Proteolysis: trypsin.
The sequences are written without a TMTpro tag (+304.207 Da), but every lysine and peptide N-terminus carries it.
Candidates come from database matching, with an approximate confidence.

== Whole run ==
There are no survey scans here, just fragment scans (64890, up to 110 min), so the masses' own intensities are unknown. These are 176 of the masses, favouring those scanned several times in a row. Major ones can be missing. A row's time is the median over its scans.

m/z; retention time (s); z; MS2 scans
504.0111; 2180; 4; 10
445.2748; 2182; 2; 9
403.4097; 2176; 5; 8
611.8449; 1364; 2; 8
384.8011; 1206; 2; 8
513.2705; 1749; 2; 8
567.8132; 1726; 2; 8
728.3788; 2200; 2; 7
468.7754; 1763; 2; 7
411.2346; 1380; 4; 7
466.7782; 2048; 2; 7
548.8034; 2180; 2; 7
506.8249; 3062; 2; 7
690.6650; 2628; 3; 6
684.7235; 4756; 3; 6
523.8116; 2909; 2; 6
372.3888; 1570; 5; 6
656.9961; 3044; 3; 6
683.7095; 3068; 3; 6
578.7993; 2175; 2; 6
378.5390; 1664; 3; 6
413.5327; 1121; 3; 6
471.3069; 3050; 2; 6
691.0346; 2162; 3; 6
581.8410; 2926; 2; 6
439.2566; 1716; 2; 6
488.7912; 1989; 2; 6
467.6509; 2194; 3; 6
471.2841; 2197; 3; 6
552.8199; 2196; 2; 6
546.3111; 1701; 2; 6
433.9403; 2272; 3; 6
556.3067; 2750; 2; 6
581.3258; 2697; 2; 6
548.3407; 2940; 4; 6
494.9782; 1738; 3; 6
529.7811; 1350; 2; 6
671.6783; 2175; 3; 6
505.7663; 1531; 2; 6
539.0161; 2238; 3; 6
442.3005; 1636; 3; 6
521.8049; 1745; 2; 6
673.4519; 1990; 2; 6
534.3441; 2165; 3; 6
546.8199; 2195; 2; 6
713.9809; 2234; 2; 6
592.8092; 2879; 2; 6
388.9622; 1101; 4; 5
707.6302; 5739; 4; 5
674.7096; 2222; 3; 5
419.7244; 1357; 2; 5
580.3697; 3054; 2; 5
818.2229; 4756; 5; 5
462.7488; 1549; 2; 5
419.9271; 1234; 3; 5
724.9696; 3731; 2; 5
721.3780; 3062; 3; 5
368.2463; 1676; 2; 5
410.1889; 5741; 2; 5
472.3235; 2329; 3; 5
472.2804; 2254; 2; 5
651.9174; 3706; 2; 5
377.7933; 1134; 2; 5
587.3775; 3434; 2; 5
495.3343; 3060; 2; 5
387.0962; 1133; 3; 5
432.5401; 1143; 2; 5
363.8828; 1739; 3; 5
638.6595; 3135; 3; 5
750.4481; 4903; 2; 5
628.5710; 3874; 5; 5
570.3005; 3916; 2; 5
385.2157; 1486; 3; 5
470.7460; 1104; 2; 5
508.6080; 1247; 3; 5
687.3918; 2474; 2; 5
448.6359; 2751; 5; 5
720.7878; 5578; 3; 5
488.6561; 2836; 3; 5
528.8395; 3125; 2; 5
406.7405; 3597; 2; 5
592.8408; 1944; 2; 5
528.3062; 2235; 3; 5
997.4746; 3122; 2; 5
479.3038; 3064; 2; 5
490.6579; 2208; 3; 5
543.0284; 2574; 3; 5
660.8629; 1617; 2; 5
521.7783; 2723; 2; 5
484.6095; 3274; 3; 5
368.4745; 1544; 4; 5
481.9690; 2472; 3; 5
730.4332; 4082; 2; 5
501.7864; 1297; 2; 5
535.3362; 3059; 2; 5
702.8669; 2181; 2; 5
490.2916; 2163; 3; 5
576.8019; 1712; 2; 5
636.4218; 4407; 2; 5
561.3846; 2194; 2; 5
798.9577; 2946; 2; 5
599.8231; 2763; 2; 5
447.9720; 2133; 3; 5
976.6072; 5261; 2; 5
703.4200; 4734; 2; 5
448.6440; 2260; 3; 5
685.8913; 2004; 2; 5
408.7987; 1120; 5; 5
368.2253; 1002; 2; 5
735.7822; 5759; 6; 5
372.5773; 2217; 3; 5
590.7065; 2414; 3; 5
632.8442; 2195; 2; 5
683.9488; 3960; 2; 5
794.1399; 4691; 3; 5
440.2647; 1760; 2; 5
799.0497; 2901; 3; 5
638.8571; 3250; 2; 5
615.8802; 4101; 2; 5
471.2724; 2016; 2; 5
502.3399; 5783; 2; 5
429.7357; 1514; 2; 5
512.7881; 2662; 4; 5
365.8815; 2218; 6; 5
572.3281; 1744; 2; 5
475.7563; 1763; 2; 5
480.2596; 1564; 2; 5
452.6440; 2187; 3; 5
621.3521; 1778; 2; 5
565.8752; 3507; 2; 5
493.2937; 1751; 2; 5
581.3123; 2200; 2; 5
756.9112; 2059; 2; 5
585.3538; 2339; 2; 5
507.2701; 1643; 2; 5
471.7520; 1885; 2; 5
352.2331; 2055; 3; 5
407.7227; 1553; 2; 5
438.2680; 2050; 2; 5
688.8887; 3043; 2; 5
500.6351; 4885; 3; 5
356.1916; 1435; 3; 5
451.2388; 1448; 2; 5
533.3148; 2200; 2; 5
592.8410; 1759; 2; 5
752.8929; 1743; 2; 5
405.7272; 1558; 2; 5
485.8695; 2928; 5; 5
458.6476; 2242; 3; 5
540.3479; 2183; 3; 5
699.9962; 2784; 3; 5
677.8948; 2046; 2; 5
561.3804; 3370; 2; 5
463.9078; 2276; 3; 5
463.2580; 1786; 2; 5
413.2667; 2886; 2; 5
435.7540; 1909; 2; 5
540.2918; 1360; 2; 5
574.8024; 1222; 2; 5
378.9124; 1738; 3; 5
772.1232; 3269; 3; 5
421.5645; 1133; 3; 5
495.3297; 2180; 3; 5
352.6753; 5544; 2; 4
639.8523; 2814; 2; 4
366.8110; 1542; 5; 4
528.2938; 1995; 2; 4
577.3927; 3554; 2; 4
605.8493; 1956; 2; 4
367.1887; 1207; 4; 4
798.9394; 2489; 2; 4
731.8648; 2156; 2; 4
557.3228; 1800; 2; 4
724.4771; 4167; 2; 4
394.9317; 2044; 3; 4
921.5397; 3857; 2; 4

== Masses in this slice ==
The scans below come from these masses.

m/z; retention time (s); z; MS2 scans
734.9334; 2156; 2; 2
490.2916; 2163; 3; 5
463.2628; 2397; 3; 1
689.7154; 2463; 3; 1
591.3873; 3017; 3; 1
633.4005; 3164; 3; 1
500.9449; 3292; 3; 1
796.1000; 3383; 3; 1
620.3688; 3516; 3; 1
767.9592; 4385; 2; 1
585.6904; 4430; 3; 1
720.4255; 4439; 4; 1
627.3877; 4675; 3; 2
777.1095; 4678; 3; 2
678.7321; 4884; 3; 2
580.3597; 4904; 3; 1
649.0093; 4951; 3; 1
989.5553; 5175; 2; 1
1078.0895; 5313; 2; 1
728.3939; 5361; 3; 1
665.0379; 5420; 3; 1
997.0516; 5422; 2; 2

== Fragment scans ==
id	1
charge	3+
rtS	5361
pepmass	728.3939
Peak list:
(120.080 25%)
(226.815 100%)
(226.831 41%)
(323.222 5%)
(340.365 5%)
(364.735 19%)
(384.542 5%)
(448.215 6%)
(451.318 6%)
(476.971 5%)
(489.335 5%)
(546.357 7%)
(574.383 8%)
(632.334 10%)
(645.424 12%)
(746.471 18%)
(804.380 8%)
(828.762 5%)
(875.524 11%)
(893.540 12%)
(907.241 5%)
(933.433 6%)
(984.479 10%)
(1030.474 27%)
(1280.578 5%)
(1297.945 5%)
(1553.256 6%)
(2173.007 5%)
Explained peaks:
- 448.215: y4
- 632.334: y6 +AI
- 804.380: y8 +GD
- 933.433: y9 +E
- 1030.474: y10 +P
- 489.335: b2 +AL
- 546.357: b3 +G
- 645.424: b4 +V
- 746.471: b5 +T
- 893.540: b6 +F
- 875.524: b6-H2O
- 120.080: immonium F
Candidate: ALGVTFFLPEGDAIS[+27.9949]ASR
Estimated probability: 45%
Runners-up: ALGVTFFLPEGDAISAS[+27.9949]R, probability 45%
Localization is not certain.

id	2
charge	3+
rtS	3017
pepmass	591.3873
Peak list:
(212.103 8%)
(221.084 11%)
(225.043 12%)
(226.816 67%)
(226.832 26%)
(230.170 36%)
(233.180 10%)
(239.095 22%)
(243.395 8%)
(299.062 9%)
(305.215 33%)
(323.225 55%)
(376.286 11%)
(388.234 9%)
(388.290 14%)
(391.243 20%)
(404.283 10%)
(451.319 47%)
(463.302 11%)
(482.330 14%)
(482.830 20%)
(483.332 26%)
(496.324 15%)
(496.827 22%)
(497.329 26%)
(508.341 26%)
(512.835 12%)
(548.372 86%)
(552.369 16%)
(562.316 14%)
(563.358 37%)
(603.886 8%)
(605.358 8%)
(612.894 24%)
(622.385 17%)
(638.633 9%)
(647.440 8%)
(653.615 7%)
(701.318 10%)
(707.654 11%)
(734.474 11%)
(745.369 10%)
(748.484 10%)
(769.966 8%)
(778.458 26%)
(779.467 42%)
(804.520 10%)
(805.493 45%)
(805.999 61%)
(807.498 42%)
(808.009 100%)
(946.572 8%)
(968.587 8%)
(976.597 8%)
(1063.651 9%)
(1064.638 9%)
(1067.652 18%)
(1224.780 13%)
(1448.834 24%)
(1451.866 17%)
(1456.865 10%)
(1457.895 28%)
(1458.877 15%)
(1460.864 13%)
Explained peaks:
- 451.319: y1 +K
- 548.372: y2 +P
- 647.440: y3 +V
- 748.484: y4 +T
- 463.302: b3^2 +SKT
- 512.835: b4^2 +V
- 563.358: b5^2 +T
- 1224.780: b6 +V
- 612.894: b6^2
- 603.886: b6-H2O^2
- 305.215: intact tag
Candidate: SKTVTVPK
Estimated probability: 98%

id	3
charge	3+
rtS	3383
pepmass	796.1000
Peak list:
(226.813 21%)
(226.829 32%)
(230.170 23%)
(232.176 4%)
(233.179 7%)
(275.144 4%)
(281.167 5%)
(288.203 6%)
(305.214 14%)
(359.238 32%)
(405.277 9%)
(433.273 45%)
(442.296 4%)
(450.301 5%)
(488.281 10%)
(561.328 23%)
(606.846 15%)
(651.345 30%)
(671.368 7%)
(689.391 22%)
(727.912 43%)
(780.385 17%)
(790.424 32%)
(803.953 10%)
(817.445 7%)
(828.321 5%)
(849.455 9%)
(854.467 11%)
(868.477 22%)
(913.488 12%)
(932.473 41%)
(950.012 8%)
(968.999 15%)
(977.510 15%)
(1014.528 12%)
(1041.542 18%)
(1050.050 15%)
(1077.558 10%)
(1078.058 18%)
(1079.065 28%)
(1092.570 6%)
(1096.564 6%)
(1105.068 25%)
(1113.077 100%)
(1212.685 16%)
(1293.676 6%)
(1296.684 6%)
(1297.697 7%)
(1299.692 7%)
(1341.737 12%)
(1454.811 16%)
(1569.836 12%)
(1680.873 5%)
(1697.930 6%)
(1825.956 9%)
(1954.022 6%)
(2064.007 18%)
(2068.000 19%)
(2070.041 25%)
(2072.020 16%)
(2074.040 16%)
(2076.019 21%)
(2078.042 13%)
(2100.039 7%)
Explained peaks:
- 288.203: y2 +IR
- 359.238: y3 +A
- 488.281: y4 +E
- 651.345: y5 +Y
- 780.385: y6 +E
- 1212.685: y7 +K
- 606.846: y7^2
- 1341.737: y8 +E
- 671.368: y8^2
- 1454.811: y9 +L
- 727.912: y9^2
- 1569.836: y10 +D
- 849.455: y11^2 +Q
- 1825.956: y12 +Q
- 913.488: y12^2
- 1954.022: y13 +Q
- 977.510: y13^2
- 433.273: b1 +Q
- 561.328: b2 +Q
- 689.391: b3 +Q
- 817.445: b4 +Q
- 932.473: b5 +D
- 803.953: b8^2 +LEK
- 868.477: b9^2 +E
- 950.012: b10^2 +Y
- 1014.528: b11^2 +E
- 1050.050: b12^2 +A
- 1680.873: y11-NH3
- 968.999: y13-NH3^2
- 1041.542: b12-NH3^2
- 405.277: a1
- 790.424: p-NH3^3
- 305.214: intact tag
Candidate: QQQQDLEKEYEAIR
Estimated probability: 99%

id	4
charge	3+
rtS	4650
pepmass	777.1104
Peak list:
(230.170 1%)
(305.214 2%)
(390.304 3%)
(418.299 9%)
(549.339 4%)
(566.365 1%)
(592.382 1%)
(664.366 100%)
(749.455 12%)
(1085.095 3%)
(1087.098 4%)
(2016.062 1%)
Explained peaks:
- 305.214: intact tag
Candidate: KVGVGLGTNYEEWLR
Estimated probability: 60%
Runners-up: none of these, probability 40%

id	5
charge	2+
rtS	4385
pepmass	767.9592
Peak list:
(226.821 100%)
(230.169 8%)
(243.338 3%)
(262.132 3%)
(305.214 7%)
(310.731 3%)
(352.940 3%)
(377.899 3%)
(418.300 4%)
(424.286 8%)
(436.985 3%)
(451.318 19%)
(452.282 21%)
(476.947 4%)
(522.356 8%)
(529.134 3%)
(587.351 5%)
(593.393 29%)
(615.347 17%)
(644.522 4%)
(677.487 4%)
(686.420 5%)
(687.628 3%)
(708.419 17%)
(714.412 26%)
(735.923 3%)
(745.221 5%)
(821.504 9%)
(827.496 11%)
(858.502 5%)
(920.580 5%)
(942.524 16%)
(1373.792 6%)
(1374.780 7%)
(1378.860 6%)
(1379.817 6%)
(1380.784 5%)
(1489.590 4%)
Explained peaks:
- 451.318: y1 +K
- 522.356: y2 +A
- 593.393: y3 +A
- 708.419: y4 +N[+0.9840]
- 821.504: y5 +I
- 920.580: y6 +V
- 452.282: b1 +F
- 615.347: b2 +Y
- 714.412: b3 +V
- 827.496: b4 +I
- 942.524: b5 +N[+0.9840]
- 424.286: a1
- 587.351: a2
- 686.420: a3
- 305.214: intact tag
Candidate: FYVIN[+0.9840]AAK
Estimated probability: 99%

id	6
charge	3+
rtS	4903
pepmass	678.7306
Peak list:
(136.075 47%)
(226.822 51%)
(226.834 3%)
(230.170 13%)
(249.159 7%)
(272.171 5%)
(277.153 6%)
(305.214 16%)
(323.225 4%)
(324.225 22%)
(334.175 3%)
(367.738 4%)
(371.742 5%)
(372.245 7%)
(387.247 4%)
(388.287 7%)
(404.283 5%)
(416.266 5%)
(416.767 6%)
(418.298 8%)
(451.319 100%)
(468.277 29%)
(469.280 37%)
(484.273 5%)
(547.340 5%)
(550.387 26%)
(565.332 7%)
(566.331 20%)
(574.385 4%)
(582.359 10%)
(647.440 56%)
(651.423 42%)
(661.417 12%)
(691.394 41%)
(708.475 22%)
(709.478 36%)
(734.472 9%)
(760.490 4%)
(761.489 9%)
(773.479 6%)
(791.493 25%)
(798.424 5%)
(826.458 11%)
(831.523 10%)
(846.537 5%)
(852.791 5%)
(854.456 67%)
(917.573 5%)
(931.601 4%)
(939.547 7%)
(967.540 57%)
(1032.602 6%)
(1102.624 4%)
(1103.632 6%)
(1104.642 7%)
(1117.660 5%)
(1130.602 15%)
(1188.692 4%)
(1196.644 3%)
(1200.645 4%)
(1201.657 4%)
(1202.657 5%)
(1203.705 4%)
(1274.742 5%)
Explained peaks:
- 451.319: y1 +K
- 550.387: y2 +V
- 647.440: y3 +P
- 324.225: y3^2
- 734.472: y4 +S
- 367.738: y4^2
- 791.493: y5 +G
- 418.298: b1 +L
- 547.340: b2 +E
- 691.394: b4 +SG
- 854.456: b5 +Y
- 967.540: b6 +L
- 1130.602: b7 +Y
- 773.479: y5-H2O
- 387.247: y5-H2O^2
- 826.458: a5
- 939.547: a6
- 249.159: int. YL-CO
- 277.153: int. YL
- 334.175: int. GYL
- 136.075: immonium Y
- 305.214: intact tag
Candidate: LESGYLYLGSPVK
Estimated probability: 99%
Further peaks fit a co-eluting peptide: VGLSVAVADAHPLLIPR [z=3] - y2 272.171, b3 574.385, b4 661.417, y6 708.475, b5 760.490, b6 831.523

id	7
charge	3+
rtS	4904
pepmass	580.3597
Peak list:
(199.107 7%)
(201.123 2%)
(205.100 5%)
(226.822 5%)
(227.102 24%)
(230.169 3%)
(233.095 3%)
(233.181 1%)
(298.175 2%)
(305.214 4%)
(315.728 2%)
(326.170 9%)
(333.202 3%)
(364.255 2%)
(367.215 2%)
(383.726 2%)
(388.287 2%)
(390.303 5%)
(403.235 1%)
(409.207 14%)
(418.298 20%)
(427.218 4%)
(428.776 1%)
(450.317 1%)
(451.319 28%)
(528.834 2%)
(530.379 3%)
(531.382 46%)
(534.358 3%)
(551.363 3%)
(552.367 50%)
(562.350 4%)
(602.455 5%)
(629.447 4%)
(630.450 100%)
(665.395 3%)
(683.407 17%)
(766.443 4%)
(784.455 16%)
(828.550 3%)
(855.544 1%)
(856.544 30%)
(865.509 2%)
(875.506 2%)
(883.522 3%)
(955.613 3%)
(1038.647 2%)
Explained peaks:
- 451.319: y1 +K
- 552.367: y2 +T
- 683.407: y3 +M
- 784.455: y4 +T
- 883.522: y5 +V
- 418.298: b1 +I
- 531.382: b2 +L
- 630.450: b3 +V
- 856.544: b5 +PE
- 955.613: b6 +V
- 534.358: y2-H2O
- 665.395: y3-H2O
- 333.202: y3-H2O^2
- 766.443: y4-H2O
- 383.726: y4-H2O^2
- 865.509: y5-H2O
- 1038.647: b7-H2O
- 390.303: a1
- 602.455: a3
- 828.550: a5
- 199.107: int. PE-CO
- 201.123: int. VT
- 205.100: int. TM-CO
- 227.102: int. PE
- 233.095: int. TM
- 326.170: int. VPE
- 427.218: int. PEVT
- 305.214: intact tag
Candidate: ILVPEVTMTK
Estimated probability: 99%

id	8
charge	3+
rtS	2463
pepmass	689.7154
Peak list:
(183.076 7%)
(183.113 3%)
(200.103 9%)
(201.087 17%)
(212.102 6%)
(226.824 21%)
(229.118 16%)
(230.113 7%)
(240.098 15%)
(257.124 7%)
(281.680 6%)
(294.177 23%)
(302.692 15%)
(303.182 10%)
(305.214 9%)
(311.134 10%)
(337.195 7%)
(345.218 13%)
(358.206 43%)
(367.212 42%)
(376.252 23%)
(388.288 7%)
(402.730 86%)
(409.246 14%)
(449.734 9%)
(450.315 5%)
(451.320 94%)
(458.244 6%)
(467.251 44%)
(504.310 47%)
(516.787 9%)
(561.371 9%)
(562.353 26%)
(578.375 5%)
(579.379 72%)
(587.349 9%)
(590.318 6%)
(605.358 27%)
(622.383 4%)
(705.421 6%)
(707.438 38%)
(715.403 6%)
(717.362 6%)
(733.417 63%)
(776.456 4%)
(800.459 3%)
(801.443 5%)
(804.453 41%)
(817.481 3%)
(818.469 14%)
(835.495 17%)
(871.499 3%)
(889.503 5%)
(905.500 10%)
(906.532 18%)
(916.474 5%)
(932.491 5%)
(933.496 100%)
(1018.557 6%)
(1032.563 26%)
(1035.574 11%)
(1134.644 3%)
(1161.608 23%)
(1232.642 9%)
Explained peaks:
- 451.320: y1 +K
- 579.379: y2 +Q
- 707.438: y3 +Q
- 835.495: y4 +Q
- 906.532: y5 +A
- 1035.574: y6 +E
- 1134.644: y7 +V
- 376.252: b1 +A
- 504.310: b2 +Q
- 605.358: b3 +T
- 733.417: b4 +Q
- 804.453: b5 +A
- 933.496: b6 +E
- 1032.563: b7 +V
- 1161.608: b8 +E
- 1232.642: b9 +A
- 561.371: y2-H2O
- 562.353: y2-NH3
- 281.680: y2-NH3^2
- 817.481: y4-H2O
- 818.469: y4-NH3
- 889.503: y5-NH3
- 1018.557: y6-NH3
- 587.349: b3-H2O
- 715.403: b4-H2O
- 916.474: b6-NH3
- 705.421: a4
- 776.456: a5
- 905.500: a6
- 183.076: int. AE-H2O
- 200.103: int. QA
- 201.087: int. AE
- 212.102: int. QT-H2O
- 229.118: int. EV
- 230.113: int. QT
- 257.124: int. QQ
- 305.214: intact tag
Candidate: AQTQAEVEAQQQK
Estimated probability: 99%

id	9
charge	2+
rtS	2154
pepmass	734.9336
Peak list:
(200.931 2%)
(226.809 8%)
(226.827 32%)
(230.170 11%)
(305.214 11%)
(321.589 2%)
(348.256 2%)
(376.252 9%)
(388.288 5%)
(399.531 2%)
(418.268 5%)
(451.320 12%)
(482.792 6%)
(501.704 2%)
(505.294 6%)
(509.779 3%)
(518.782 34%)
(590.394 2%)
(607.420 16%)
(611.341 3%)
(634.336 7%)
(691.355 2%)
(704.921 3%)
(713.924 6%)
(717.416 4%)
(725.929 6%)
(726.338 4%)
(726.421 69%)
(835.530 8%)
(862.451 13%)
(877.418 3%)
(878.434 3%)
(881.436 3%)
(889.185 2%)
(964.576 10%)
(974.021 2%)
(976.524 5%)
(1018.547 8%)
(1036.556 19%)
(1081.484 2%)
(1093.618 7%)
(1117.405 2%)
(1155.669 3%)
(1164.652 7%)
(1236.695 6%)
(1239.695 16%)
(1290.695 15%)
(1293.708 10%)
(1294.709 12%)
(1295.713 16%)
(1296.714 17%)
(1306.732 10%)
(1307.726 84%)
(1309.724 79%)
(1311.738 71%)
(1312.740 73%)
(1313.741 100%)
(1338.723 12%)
Explained peaks:
- 451.320: y1 +K
- 607.420: y2 +R
- 835.530: y4 +VE
- 418.268: y4^2
- 964.576: y5 +E
- 482.792: y5^2
- 1093.618: y6 +E
- 376.252: b1 +A
- 505.294: b2 +E
- 634.336: b3 +E
- 862.451: b5 +VE
- 1018.547: b6 +R
- 509.779: b6^2
- 590.394: y2-NH3
- 348.256: a1
- 725.929: p-H2O^2
- 726.421: p-NH3^2
- 305.214: intact tag
Candidate: AEEVERK
Estimated probability: 95%

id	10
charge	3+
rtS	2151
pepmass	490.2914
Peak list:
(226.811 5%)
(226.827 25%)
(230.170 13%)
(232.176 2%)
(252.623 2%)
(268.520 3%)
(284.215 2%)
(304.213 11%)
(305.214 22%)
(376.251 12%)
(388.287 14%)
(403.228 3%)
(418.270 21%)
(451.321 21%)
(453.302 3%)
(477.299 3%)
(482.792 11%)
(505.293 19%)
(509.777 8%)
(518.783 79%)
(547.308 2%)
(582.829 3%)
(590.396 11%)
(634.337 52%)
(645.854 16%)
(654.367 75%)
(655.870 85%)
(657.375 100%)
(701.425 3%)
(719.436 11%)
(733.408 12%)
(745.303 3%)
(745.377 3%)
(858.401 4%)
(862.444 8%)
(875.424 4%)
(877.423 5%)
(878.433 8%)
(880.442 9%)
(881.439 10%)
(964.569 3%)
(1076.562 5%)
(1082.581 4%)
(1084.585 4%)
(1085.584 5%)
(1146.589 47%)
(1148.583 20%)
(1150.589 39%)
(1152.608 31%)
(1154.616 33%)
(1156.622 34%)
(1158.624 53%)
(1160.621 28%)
Same neutral mass as scan 9, at another charge and at about the same time. Shared peaks include that scan's b2, b3, b5, b6^2, y1, y4^2, y5 and y5^2.
Explained peaks:
- 451.321: y1 +K
- 304.213: y2^2 +R
- 418.270: y4^2 +VE
- 964.569: y5 +E
- 482.792: y5^2
- 547.308: y6^2 +E
- 376.251: b1 +A
- 505.293: b2 +E
- 634.337: b3 +E
- 733.408: b4 +V
- 862.444: b5 +E
- 509.777: b6^2 +R
- 590.396: y2-NH3
- 719.436: y3-NH3
- 477.299: a2
- 305.214: intact tag
Candidate: AEEVERK
Estimated probability: 99%

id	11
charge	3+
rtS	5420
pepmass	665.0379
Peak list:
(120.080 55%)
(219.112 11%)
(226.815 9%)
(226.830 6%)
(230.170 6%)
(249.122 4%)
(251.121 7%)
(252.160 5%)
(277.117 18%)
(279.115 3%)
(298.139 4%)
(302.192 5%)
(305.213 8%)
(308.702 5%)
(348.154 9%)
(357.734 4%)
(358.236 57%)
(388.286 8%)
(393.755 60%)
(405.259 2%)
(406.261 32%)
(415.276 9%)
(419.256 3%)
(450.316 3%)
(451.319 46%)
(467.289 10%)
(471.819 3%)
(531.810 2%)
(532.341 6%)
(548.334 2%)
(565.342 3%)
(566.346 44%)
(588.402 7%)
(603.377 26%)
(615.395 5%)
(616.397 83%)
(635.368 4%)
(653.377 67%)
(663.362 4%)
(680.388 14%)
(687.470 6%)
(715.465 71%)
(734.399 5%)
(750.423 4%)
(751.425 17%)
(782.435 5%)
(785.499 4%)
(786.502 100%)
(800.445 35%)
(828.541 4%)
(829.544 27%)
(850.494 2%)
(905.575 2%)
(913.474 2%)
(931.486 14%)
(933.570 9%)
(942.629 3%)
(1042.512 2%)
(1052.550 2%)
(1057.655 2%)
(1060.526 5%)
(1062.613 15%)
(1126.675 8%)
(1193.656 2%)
Explained peaks:
- 451.319: y1 +K
- 566.346: y2 +D
- 653.377: y3 +S
- 800.445: y4 +F
- 931.486: y5 +M
- 1060.526: y6 +E
- 406.261: b1 +T
- 616.397: b3 +PL
- 715.465: b4 +V
- 786.502: b5 +A
- 933.570: b6 +F
- 1062.613: b7 +E
- 1193.656: b8 +M
- 548.334: y2-H2O
- 635.368: y3-H2O
- 782.435: y4-H2O
- 913.474: y5-H2O
- 1042.512: y6-H2O
- 588.402: a3
- 687.470: a4
- 905.575: a6
- 219.112: int. AF
- 249.122: int. FE-CO
- 251.121: int. MF-CO
- 277.117: int. FE
- 279.115: int. MF
- 348.154: int. AFE
- 120.080: immonium F
- 305.213: intact tag
Candidate: TPLVAFEMFSDK
Estimated probability: 99%
Further peaks fit a co-eluting peptide: NLALLLDSVANDK [z=3] - b2 532.341, b3 603.377, y3 680.388, y4 751.425, b5 829.544, y5 850.494, b6 942.629, y7 1052.550, b7 1057.655

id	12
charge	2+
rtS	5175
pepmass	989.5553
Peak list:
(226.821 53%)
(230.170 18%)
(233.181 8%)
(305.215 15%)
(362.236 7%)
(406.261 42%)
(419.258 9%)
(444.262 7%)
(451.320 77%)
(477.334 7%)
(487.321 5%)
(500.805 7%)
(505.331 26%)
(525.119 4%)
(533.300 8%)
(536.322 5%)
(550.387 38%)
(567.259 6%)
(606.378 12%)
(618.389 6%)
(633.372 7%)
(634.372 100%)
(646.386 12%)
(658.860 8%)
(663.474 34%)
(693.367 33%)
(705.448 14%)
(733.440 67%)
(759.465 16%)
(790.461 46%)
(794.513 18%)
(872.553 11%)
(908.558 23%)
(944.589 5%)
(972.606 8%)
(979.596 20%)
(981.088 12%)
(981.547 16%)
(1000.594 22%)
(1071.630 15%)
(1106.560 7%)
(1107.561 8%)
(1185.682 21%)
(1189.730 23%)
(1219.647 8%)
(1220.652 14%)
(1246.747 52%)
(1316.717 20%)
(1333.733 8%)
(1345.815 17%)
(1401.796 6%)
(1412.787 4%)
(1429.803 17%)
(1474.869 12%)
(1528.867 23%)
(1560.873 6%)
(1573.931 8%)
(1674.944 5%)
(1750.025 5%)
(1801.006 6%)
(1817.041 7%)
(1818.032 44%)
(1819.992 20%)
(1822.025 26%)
Explained peaks:
- 693.367: y6
- 1106.560: y10
- 1219.647: y11 +L
- 419.258: b1 +N
- 533.300: b2 +N
- 646.386: b3 +L
- 759.465: b4 +I
- 872.553: b5 +L
- 1429.803: b11
- 618.389: a3
- 1401.796: a11
- 305.215: intact tag
- 1107.561: y10 isotope
Candidate: NNLILALNDGSFNLR
Estimated probability: 90%
Further peaks fit a co-eluting peptide: TVEVGPLANMLVK [z=2] - y1 451.320, b2 505.331, y2 550.387, b3 634.372, y3 663.474, b4 733.440, b5 790.461, y4 794.513, y5 908.558, y6 979.596, b7 1000.594, b9 1185.682, y8 1189.730, y9 1246.747, b10 1316.717, y10 1345.815, y11 1474.869, b12 1528.867, y12 1573.931

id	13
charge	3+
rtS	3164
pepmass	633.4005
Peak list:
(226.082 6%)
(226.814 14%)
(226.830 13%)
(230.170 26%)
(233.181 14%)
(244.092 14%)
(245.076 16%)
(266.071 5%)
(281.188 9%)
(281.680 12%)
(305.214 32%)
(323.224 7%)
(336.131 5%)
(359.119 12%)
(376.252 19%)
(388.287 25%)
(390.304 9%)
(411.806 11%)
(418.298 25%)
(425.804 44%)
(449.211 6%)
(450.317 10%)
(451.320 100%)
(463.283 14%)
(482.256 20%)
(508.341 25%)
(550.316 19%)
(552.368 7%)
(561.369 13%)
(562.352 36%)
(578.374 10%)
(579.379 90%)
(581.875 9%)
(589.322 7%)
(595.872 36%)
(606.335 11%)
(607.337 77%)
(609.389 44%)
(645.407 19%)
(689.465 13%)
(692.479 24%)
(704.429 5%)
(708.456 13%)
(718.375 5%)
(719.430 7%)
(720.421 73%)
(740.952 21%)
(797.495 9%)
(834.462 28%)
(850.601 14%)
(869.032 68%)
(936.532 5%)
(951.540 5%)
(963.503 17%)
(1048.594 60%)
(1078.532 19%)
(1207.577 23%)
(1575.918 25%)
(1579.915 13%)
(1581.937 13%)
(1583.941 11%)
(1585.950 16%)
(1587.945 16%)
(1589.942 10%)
Explained peaks:
- 451.320: y1 +K
- 508.341: y2 +G
- 609.389: y3 +T
- 708.456: y4 +V
- 951.540: y6 +NE
- 1048.594: y7 +P
- 740.952: y8^2 +K
- 418.298: b1 +L
- 850.601: b2 +K
- 425.804: b2^2
- 595.872: b5^2 +PNE
- 645.407: b6^2 +V
- 390.304: a1
- 305.214: intact tag
Candidate: LKPNEVTGK
Estimated probability: 99%
Further peaks fit a co-eluting peptide: ASSGLNEDEIQK [z=3] - b2 463.283, b3 550.316, y2 579.379, b4 607.337, b5 720.421, b6 834.462, y5 936.532, b7 963.503, b8 1078.532, b9 1207.577

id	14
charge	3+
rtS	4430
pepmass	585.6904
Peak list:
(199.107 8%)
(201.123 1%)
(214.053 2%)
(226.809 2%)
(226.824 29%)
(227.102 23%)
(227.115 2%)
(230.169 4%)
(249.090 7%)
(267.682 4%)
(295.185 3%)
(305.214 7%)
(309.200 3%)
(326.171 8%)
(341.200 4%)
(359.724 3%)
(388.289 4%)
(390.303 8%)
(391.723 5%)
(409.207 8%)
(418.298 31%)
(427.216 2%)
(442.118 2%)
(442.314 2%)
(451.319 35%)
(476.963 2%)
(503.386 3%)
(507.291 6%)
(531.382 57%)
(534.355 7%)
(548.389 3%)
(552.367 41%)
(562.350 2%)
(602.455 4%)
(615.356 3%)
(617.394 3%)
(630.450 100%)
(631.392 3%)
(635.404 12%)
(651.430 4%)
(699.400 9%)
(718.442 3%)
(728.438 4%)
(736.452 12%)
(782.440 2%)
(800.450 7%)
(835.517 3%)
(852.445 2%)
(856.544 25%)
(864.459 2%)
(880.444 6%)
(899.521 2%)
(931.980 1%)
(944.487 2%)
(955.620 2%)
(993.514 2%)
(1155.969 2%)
Relative to scan 7, this peptide measures about 15.99 Da heavier. Recurring here: that scan's b1, b2, b3, b5, b6, y1 and y2. Moved by the same mass: scan 7's y3 to 699.400, y4 to 800.450, y5 to 899.521.
Explained peaks:
- 451.319: y1 +K
- 552.367: y2 +T
- 699.400: y3 +M[+15.9949]
- 800.450: y4 +T
- 899.521: y5 +V
- 418.298: b1 +I
- 531.382: b2 +L
- 630.450: b3 +V
- 856.544: b5 +PE
- 955.620: b6 +V
- 534.355: y2-H2O
- 267.682: y2-H2O^2
- 635.404: y3-CH4SO
- 341.200: y3-H2O^2
- 736.452: y4-CH4SO
- 782.440: y4-H2O
- 391.723: y4-H2O^2
- 835.517: y5-CH4SO
- 390.303: a1
- 503.386: a2
- 602.455: a3
- 199.107: int. PE-CO
- 201.123: int. VT
- 227.102: int. PE
- 249.090: int. TM[+15.9949]
- 326.171: int. VPE
- 427.216: int. PEVT
- 305.214: intact tag
Candidate: ILVPEVTM[+15.9949]TK
Estimated probability: 99%

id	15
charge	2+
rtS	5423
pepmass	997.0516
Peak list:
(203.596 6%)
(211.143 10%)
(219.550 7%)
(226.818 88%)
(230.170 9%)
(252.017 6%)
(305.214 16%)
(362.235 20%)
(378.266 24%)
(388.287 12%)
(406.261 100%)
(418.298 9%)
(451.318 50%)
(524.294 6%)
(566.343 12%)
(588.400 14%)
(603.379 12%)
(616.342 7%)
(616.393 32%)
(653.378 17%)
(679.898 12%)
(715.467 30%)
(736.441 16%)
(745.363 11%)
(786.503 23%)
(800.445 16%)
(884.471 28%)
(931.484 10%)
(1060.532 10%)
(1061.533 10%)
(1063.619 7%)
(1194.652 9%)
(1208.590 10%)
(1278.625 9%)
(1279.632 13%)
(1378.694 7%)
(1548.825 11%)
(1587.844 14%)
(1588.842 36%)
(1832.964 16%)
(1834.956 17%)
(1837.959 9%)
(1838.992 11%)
Same neutral mass as scan 11, at another charge and at about the same time. Shared peaks include that scan's b4, b5, y1, y2, y3, y4, y5 and y6.
Explained peaks:
- 451.318: y1 +K
- 566.343: y2 +D
- 653.378: y3 +S
- 800.445: y4 +F
- 931.484: y5 +M
- 1060.532: y6 +E
- 1278.625: y8 +AF
- 1587.844: y11 +PLV
- 406.261: b1 +T
- 616.393: b3 +PL
- 715.467: b4 +V
- 786.503: b5 +A
- 378.266: a1
- 588.400: a3
- 211.143: int. PL
- 305.214: intact tag
- 1061.533: y6 isotope
- 1279.632: y8 isotope
Candidate: TPLVAFEMFSDK
Estimated probability: 99%

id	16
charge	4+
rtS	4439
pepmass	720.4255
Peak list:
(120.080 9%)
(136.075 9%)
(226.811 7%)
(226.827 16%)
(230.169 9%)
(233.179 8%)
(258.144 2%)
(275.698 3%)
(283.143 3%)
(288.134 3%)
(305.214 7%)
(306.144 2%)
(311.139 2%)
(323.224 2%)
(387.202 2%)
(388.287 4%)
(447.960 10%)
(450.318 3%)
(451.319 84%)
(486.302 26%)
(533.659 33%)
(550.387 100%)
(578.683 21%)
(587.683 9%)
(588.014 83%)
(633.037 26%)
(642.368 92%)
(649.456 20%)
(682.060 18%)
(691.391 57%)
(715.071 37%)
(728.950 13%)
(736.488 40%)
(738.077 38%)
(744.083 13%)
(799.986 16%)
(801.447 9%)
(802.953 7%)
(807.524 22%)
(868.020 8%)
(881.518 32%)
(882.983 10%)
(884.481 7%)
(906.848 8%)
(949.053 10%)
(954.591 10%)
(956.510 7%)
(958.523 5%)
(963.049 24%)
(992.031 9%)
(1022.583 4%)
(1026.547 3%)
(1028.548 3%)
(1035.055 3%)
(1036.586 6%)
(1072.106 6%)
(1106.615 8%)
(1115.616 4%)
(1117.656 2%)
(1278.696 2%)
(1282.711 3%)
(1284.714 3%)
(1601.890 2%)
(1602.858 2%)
Explained peaks:
- 451.319: y1 +K
- 550.387: y2 +V
- 275.698: y2^2
- 649.456: y3 +V
- 736.488: y4 +S
- 807.524: y5 +A
- 954.591: y6 +F
- 1117.656: y7 +Y
- 447.960: b4^3
- 728.950: b5^2 +D
- 486.302: b5^3
- 799.986: b7^2 +AA
- 533.659: b7^3
- 881.518: b8^2 +Y
- 588.014: b8^3
- 963.049: b9^2 +Y
- 642.368: b9^3
- 1036.586: b10^2 +F
- 691.391: b10^3
- 1072.106: b11^2 +A
- 715.071: b11^3
- 1115.616: b12^2 +S
- 744.083: b12^3
- 1106.615: b12-H2O^2
- 258.144: int. ASV
- 283.143: int. YF-CO
- 306.144: int. AAY
- 311.139: int. YF
- 120.080: immonium F
- 136.075: immonium Y
- 305.214: intact tag
Candidate: GKKDDAAYYFASVVK
Estimated probability: 99%

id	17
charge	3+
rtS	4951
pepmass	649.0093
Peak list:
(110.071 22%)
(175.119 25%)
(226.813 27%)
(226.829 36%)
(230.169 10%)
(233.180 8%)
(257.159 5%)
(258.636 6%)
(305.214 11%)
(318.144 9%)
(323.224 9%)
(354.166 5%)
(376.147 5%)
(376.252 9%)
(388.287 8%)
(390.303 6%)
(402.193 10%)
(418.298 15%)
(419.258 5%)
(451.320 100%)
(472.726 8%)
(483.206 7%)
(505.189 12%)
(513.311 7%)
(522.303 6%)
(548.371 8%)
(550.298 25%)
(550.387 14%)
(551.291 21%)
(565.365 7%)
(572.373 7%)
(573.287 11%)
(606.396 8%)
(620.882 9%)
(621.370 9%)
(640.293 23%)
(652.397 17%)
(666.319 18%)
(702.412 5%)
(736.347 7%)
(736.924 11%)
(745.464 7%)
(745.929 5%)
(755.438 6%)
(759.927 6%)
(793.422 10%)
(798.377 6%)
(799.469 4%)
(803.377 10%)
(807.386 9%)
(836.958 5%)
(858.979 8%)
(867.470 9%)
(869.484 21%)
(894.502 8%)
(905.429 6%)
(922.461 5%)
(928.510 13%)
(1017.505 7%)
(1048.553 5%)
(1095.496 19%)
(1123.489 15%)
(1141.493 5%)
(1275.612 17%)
Explained peaks:
- 175.119: y1 +R
- 551.291: y5
- 666.319: y6 +D
- 803.377: y7 +H
- 402.193: y7^2
- 1017.505: y9 +LT
- 418.298: b1 +I
- 565.365: b2 +F
- 652.397: b3 +S
- 799.469: b4 +F
- 928.510: b5 +E
- 1275.612: y11-H2O
- 390.303: a1
- 110.071: immonium H
- 305.214: intact tag
Candidate: IFSFELTHDGATFR
Estimated probability: 99%

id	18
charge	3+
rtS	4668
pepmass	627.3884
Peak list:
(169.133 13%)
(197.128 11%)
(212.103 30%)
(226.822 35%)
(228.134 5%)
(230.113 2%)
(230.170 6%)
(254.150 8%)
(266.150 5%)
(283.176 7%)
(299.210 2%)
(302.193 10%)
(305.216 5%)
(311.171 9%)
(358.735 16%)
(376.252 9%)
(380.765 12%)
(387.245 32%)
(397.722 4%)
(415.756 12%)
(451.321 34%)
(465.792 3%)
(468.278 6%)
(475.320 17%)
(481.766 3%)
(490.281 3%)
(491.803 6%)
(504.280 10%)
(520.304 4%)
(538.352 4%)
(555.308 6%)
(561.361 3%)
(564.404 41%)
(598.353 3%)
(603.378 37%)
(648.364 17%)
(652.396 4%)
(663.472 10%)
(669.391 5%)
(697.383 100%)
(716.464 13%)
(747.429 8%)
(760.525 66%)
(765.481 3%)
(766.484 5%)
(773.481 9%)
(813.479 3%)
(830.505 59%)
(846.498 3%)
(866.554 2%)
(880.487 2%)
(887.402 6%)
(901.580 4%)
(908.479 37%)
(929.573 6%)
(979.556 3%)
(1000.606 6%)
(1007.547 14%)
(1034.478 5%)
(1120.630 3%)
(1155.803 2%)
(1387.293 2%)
Explained peaks:
- 451.321: y1 +K
- 564.404: y2 +I
- 663.472: y3 +V
- 760.525: y4 +P
- 380.765: y4^2
- 468.278: b1 +Y
- 555.308: b2 +S
- 697.383: b4 +AA
- 908.479: b6 +PN
- 1007.547: b7 +V
- 1120.630: b8 +I
- 598.353: a3
- 669.391: a4
- 880.487: a6
- 979.556: a7
- 169.133: int. PV-CO
- 197.128: int. PV
- 212.103: int. PN
- 230.113: int. SAA
- 311.171: int. PNV
- 305.216: intact tag
Candidate: YSAAPNVIPVIK
Estimated probability: 99%

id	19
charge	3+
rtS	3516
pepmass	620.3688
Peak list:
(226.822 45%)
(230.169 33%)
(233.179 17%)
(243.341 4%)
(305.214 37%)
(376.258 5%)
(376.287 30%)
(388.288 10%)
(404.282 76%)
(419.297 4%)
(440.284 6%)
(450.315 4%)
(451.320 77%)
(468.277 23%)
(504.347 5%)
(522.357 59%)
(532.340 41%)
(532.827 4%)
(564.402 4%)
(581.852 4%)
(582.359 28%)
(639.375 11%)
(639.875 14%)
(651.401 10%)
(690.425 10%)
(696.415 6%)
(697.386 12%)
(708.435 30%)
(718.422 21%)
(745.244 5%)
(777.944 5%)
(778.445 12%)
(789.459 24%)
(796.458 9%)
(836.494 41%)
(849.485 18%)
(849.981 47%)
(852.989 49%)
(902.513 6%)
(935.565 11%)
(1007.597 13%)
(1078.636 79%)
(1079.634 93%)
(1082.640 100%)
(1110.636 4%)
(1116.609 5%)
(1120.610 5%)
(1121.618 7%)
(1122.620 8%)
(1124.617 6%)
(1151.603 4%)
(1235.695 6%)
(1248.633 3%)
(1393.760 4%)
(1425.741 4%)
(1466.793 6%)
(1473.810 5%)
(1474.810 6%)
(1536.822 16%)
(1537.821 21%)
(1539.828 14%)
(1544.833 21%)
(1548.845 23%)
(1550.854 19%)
Explained peaks:
- 451.320: y1 +K
- 582.359: y2 +M
- 697.386: y3 +D
- 796.458: y4 +V
- 696.415: y6^2 +YK
- 468.277: b1 +Y
- 581.852: b4^2 +YKV
- 639.375: b5^2 +D
- 778.445: y4-H2O
- 440.284: a1
- 305.214: intact tag
- 639.875: b5^2 isotope
Candidate: YYKVDMK
Estimated probability: 90%

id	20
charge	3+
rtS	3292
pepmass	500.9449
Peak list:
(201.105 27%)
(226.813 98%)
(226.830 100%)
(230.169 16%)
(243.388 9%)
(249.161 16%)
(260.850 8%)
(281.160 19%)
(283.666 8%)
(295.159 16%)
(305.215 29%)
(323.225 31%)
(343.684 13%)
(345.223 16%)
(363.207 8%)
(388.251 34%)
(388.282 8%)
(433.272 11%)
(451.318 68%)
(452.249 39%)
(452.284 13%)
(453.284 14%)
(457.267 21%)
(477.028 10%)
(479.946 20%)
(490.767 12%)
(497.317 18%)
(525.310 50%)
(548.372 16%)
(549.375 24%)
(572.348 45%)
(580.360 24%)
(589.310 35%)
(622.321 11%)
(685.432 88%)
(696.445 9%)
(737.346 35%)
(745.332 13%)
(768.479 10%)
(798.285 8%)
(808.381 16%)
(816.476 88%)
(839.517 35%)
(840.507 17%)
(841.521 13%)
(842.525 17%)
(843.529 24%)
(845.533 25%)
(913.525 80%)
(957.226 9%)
Explained peaks: -
Candidate: no reliable match
Some peaks fit a peptide that may have been co-isolated: M[+15.9949]HPMLNIAVR [z=3] - y3 345.223, y5 572.348, b2 589.310, y6 685.432, y7 816.476, y8 913.525

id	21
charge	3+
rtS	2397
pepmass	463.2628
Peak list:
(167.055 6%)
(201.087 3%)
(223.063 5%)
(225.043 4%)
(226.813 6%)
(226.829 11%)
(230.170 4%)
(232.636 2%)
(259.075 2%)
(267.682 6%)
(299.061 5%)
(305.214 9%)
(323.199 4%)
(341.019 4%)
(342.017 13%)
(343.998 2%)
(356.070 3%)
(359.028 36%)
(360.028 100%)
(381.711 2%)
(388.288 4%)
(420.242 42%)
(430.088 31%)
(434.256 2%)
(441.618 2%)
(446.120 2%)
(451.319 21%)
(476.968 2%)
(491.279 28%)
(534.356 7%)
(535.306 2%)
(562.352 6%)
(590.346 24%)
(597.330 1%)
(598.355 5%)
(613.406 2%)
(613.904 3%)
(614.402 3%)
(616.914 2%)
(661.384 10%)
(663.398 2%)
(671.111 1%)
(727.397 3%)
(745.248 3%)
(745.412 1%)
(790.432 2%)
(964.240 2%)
Explained peaks:
- 451.319: y1 +K
- 598.355: y2 +M[+15.9949]
- 727.397: y3 +E
- 420.242: b1 +D
- 491.279: b2 +A
- 590.346: b3 +V
- 661.384: b4 +A
- 790.432: b5 +E
- 534.356: y2-CH4SO
- 663.398: y3-CH4SO
- 562.352: a3
- 305.214: intact tag
Candidate: DAVAEM[+15.9949]K
Estimated probability: 99%

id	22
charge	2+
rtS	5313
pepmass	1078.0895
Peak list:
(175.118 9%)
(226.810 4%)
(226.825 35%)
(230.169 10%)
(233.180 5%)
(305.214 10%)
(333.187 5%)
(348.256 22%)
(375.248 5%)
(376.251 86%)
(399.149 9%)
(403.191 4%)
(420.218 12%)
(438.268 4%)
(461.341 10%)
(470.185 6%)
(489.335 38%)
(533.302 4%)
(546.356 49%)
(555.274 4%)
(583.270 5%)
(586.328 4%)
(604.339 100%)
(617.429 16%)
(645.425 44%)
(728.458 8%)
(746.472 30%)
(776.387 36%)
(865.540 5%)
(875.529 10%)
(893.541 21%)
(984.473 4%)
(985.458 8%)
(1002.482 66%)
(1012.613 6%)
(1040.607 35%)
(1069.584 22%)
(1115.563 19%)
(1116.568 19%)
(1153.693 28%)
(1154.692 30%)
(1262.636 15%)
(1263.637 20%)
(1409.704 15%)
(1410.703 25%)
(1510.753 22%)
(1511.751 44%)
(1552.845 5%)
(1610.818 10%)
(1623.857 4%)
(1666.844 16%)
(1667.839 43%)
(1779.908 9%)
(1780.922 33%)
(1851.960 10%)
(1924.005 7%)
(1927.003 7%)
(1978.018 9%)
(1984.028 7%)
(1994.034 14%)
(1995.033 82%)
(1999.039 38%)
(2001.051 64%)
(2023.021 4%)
Explained peaks:
- 175.118: y1 +R
- 333.187: y3 +AS
- 420.218: y4 +S
- 533.302: y5 +I
- 604.339: y6 +A
- 776.387: y8 +GD
- 1002.482: y10 +PE
- 1115.563: y11 +L
- 1262.636: y12 +F
- 1409.704: y13 +F
- 1510.753: y14 +T
- 1666.844: y16 +GV
- 1779.908: y17 +L
- 376.251: b1 +A
- 489.335: b2 +L
- 546.356: b3 +G
- 645.425: b4 +V
- 746.472: b5 +T
- 893.541: b6 +F
- 1040.607: b7 +F
- 1153.693: b8 +L
- 403.191: y4-NH3
- 586.328: y6-H2O
- 984.473: y10-H2O
- 985.458: y10-NH3
- 728.458: b5-H2O
- 875.529: b6-H2O
- 348.256: a1
- 461.341: a2
- 617.429: a4
- 865.540: a6
- 1012.613: a7
- 1069.584: p-NH3^2
- 399.149: int. PEGD
- 470.185: int. PEGDA
- 583.270: int. PEGDAI
- 305.214: intact tag
- 1116.568: y11 isotope
- 1154.692: b8 isotope
- 1263.637: y12 isotope
- 1410.703: y13 isotope
Candidate: ALGVTFFLPEGDAISASR
Estimated probability: 99%

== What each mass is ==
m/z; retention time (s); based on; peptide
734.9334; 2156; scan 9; AEEVERK
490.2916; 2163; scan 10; AEEVERK
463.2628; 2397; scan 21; DAVAEM[+15.9949]K
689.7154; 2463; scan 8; AQTQAEVEAQQQK
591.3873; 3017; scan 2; SKTVTVPK
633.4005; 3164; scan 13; LKPNEVTGK
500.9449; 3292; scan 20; unknown
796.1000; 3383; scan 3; QQQQDLEKEYEAIR
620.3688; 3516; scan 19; YYKVDMK
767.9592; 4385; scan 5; FYVIN[+0.9840]AAK
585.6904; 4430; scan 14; ILVPEVTM[+15.9949]TK
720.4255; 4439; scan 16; GKKDDAAYYFASVVK
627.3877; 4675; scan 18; YSAAPNVIPVIK
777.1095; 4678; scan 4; KVGVGLGTNYEEWLR (uncertain)
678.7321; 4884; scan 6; LESGYLYLGSPVK
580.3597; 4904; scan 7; ILVPEVTMTK
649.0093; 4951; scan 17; IFSFELTHDGATFR
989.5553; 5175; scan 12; NNLILALNDGSFNLR
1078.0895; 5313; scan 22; ALGVTFFLPEGDAISASR
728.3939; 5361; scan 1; ALGVTFFLPEGDAIS[+27.9949]ASR (site uncertain)
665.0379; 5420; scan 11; TPLVAFEMFSDK
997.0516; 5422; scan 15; TPLVAFEMFSDK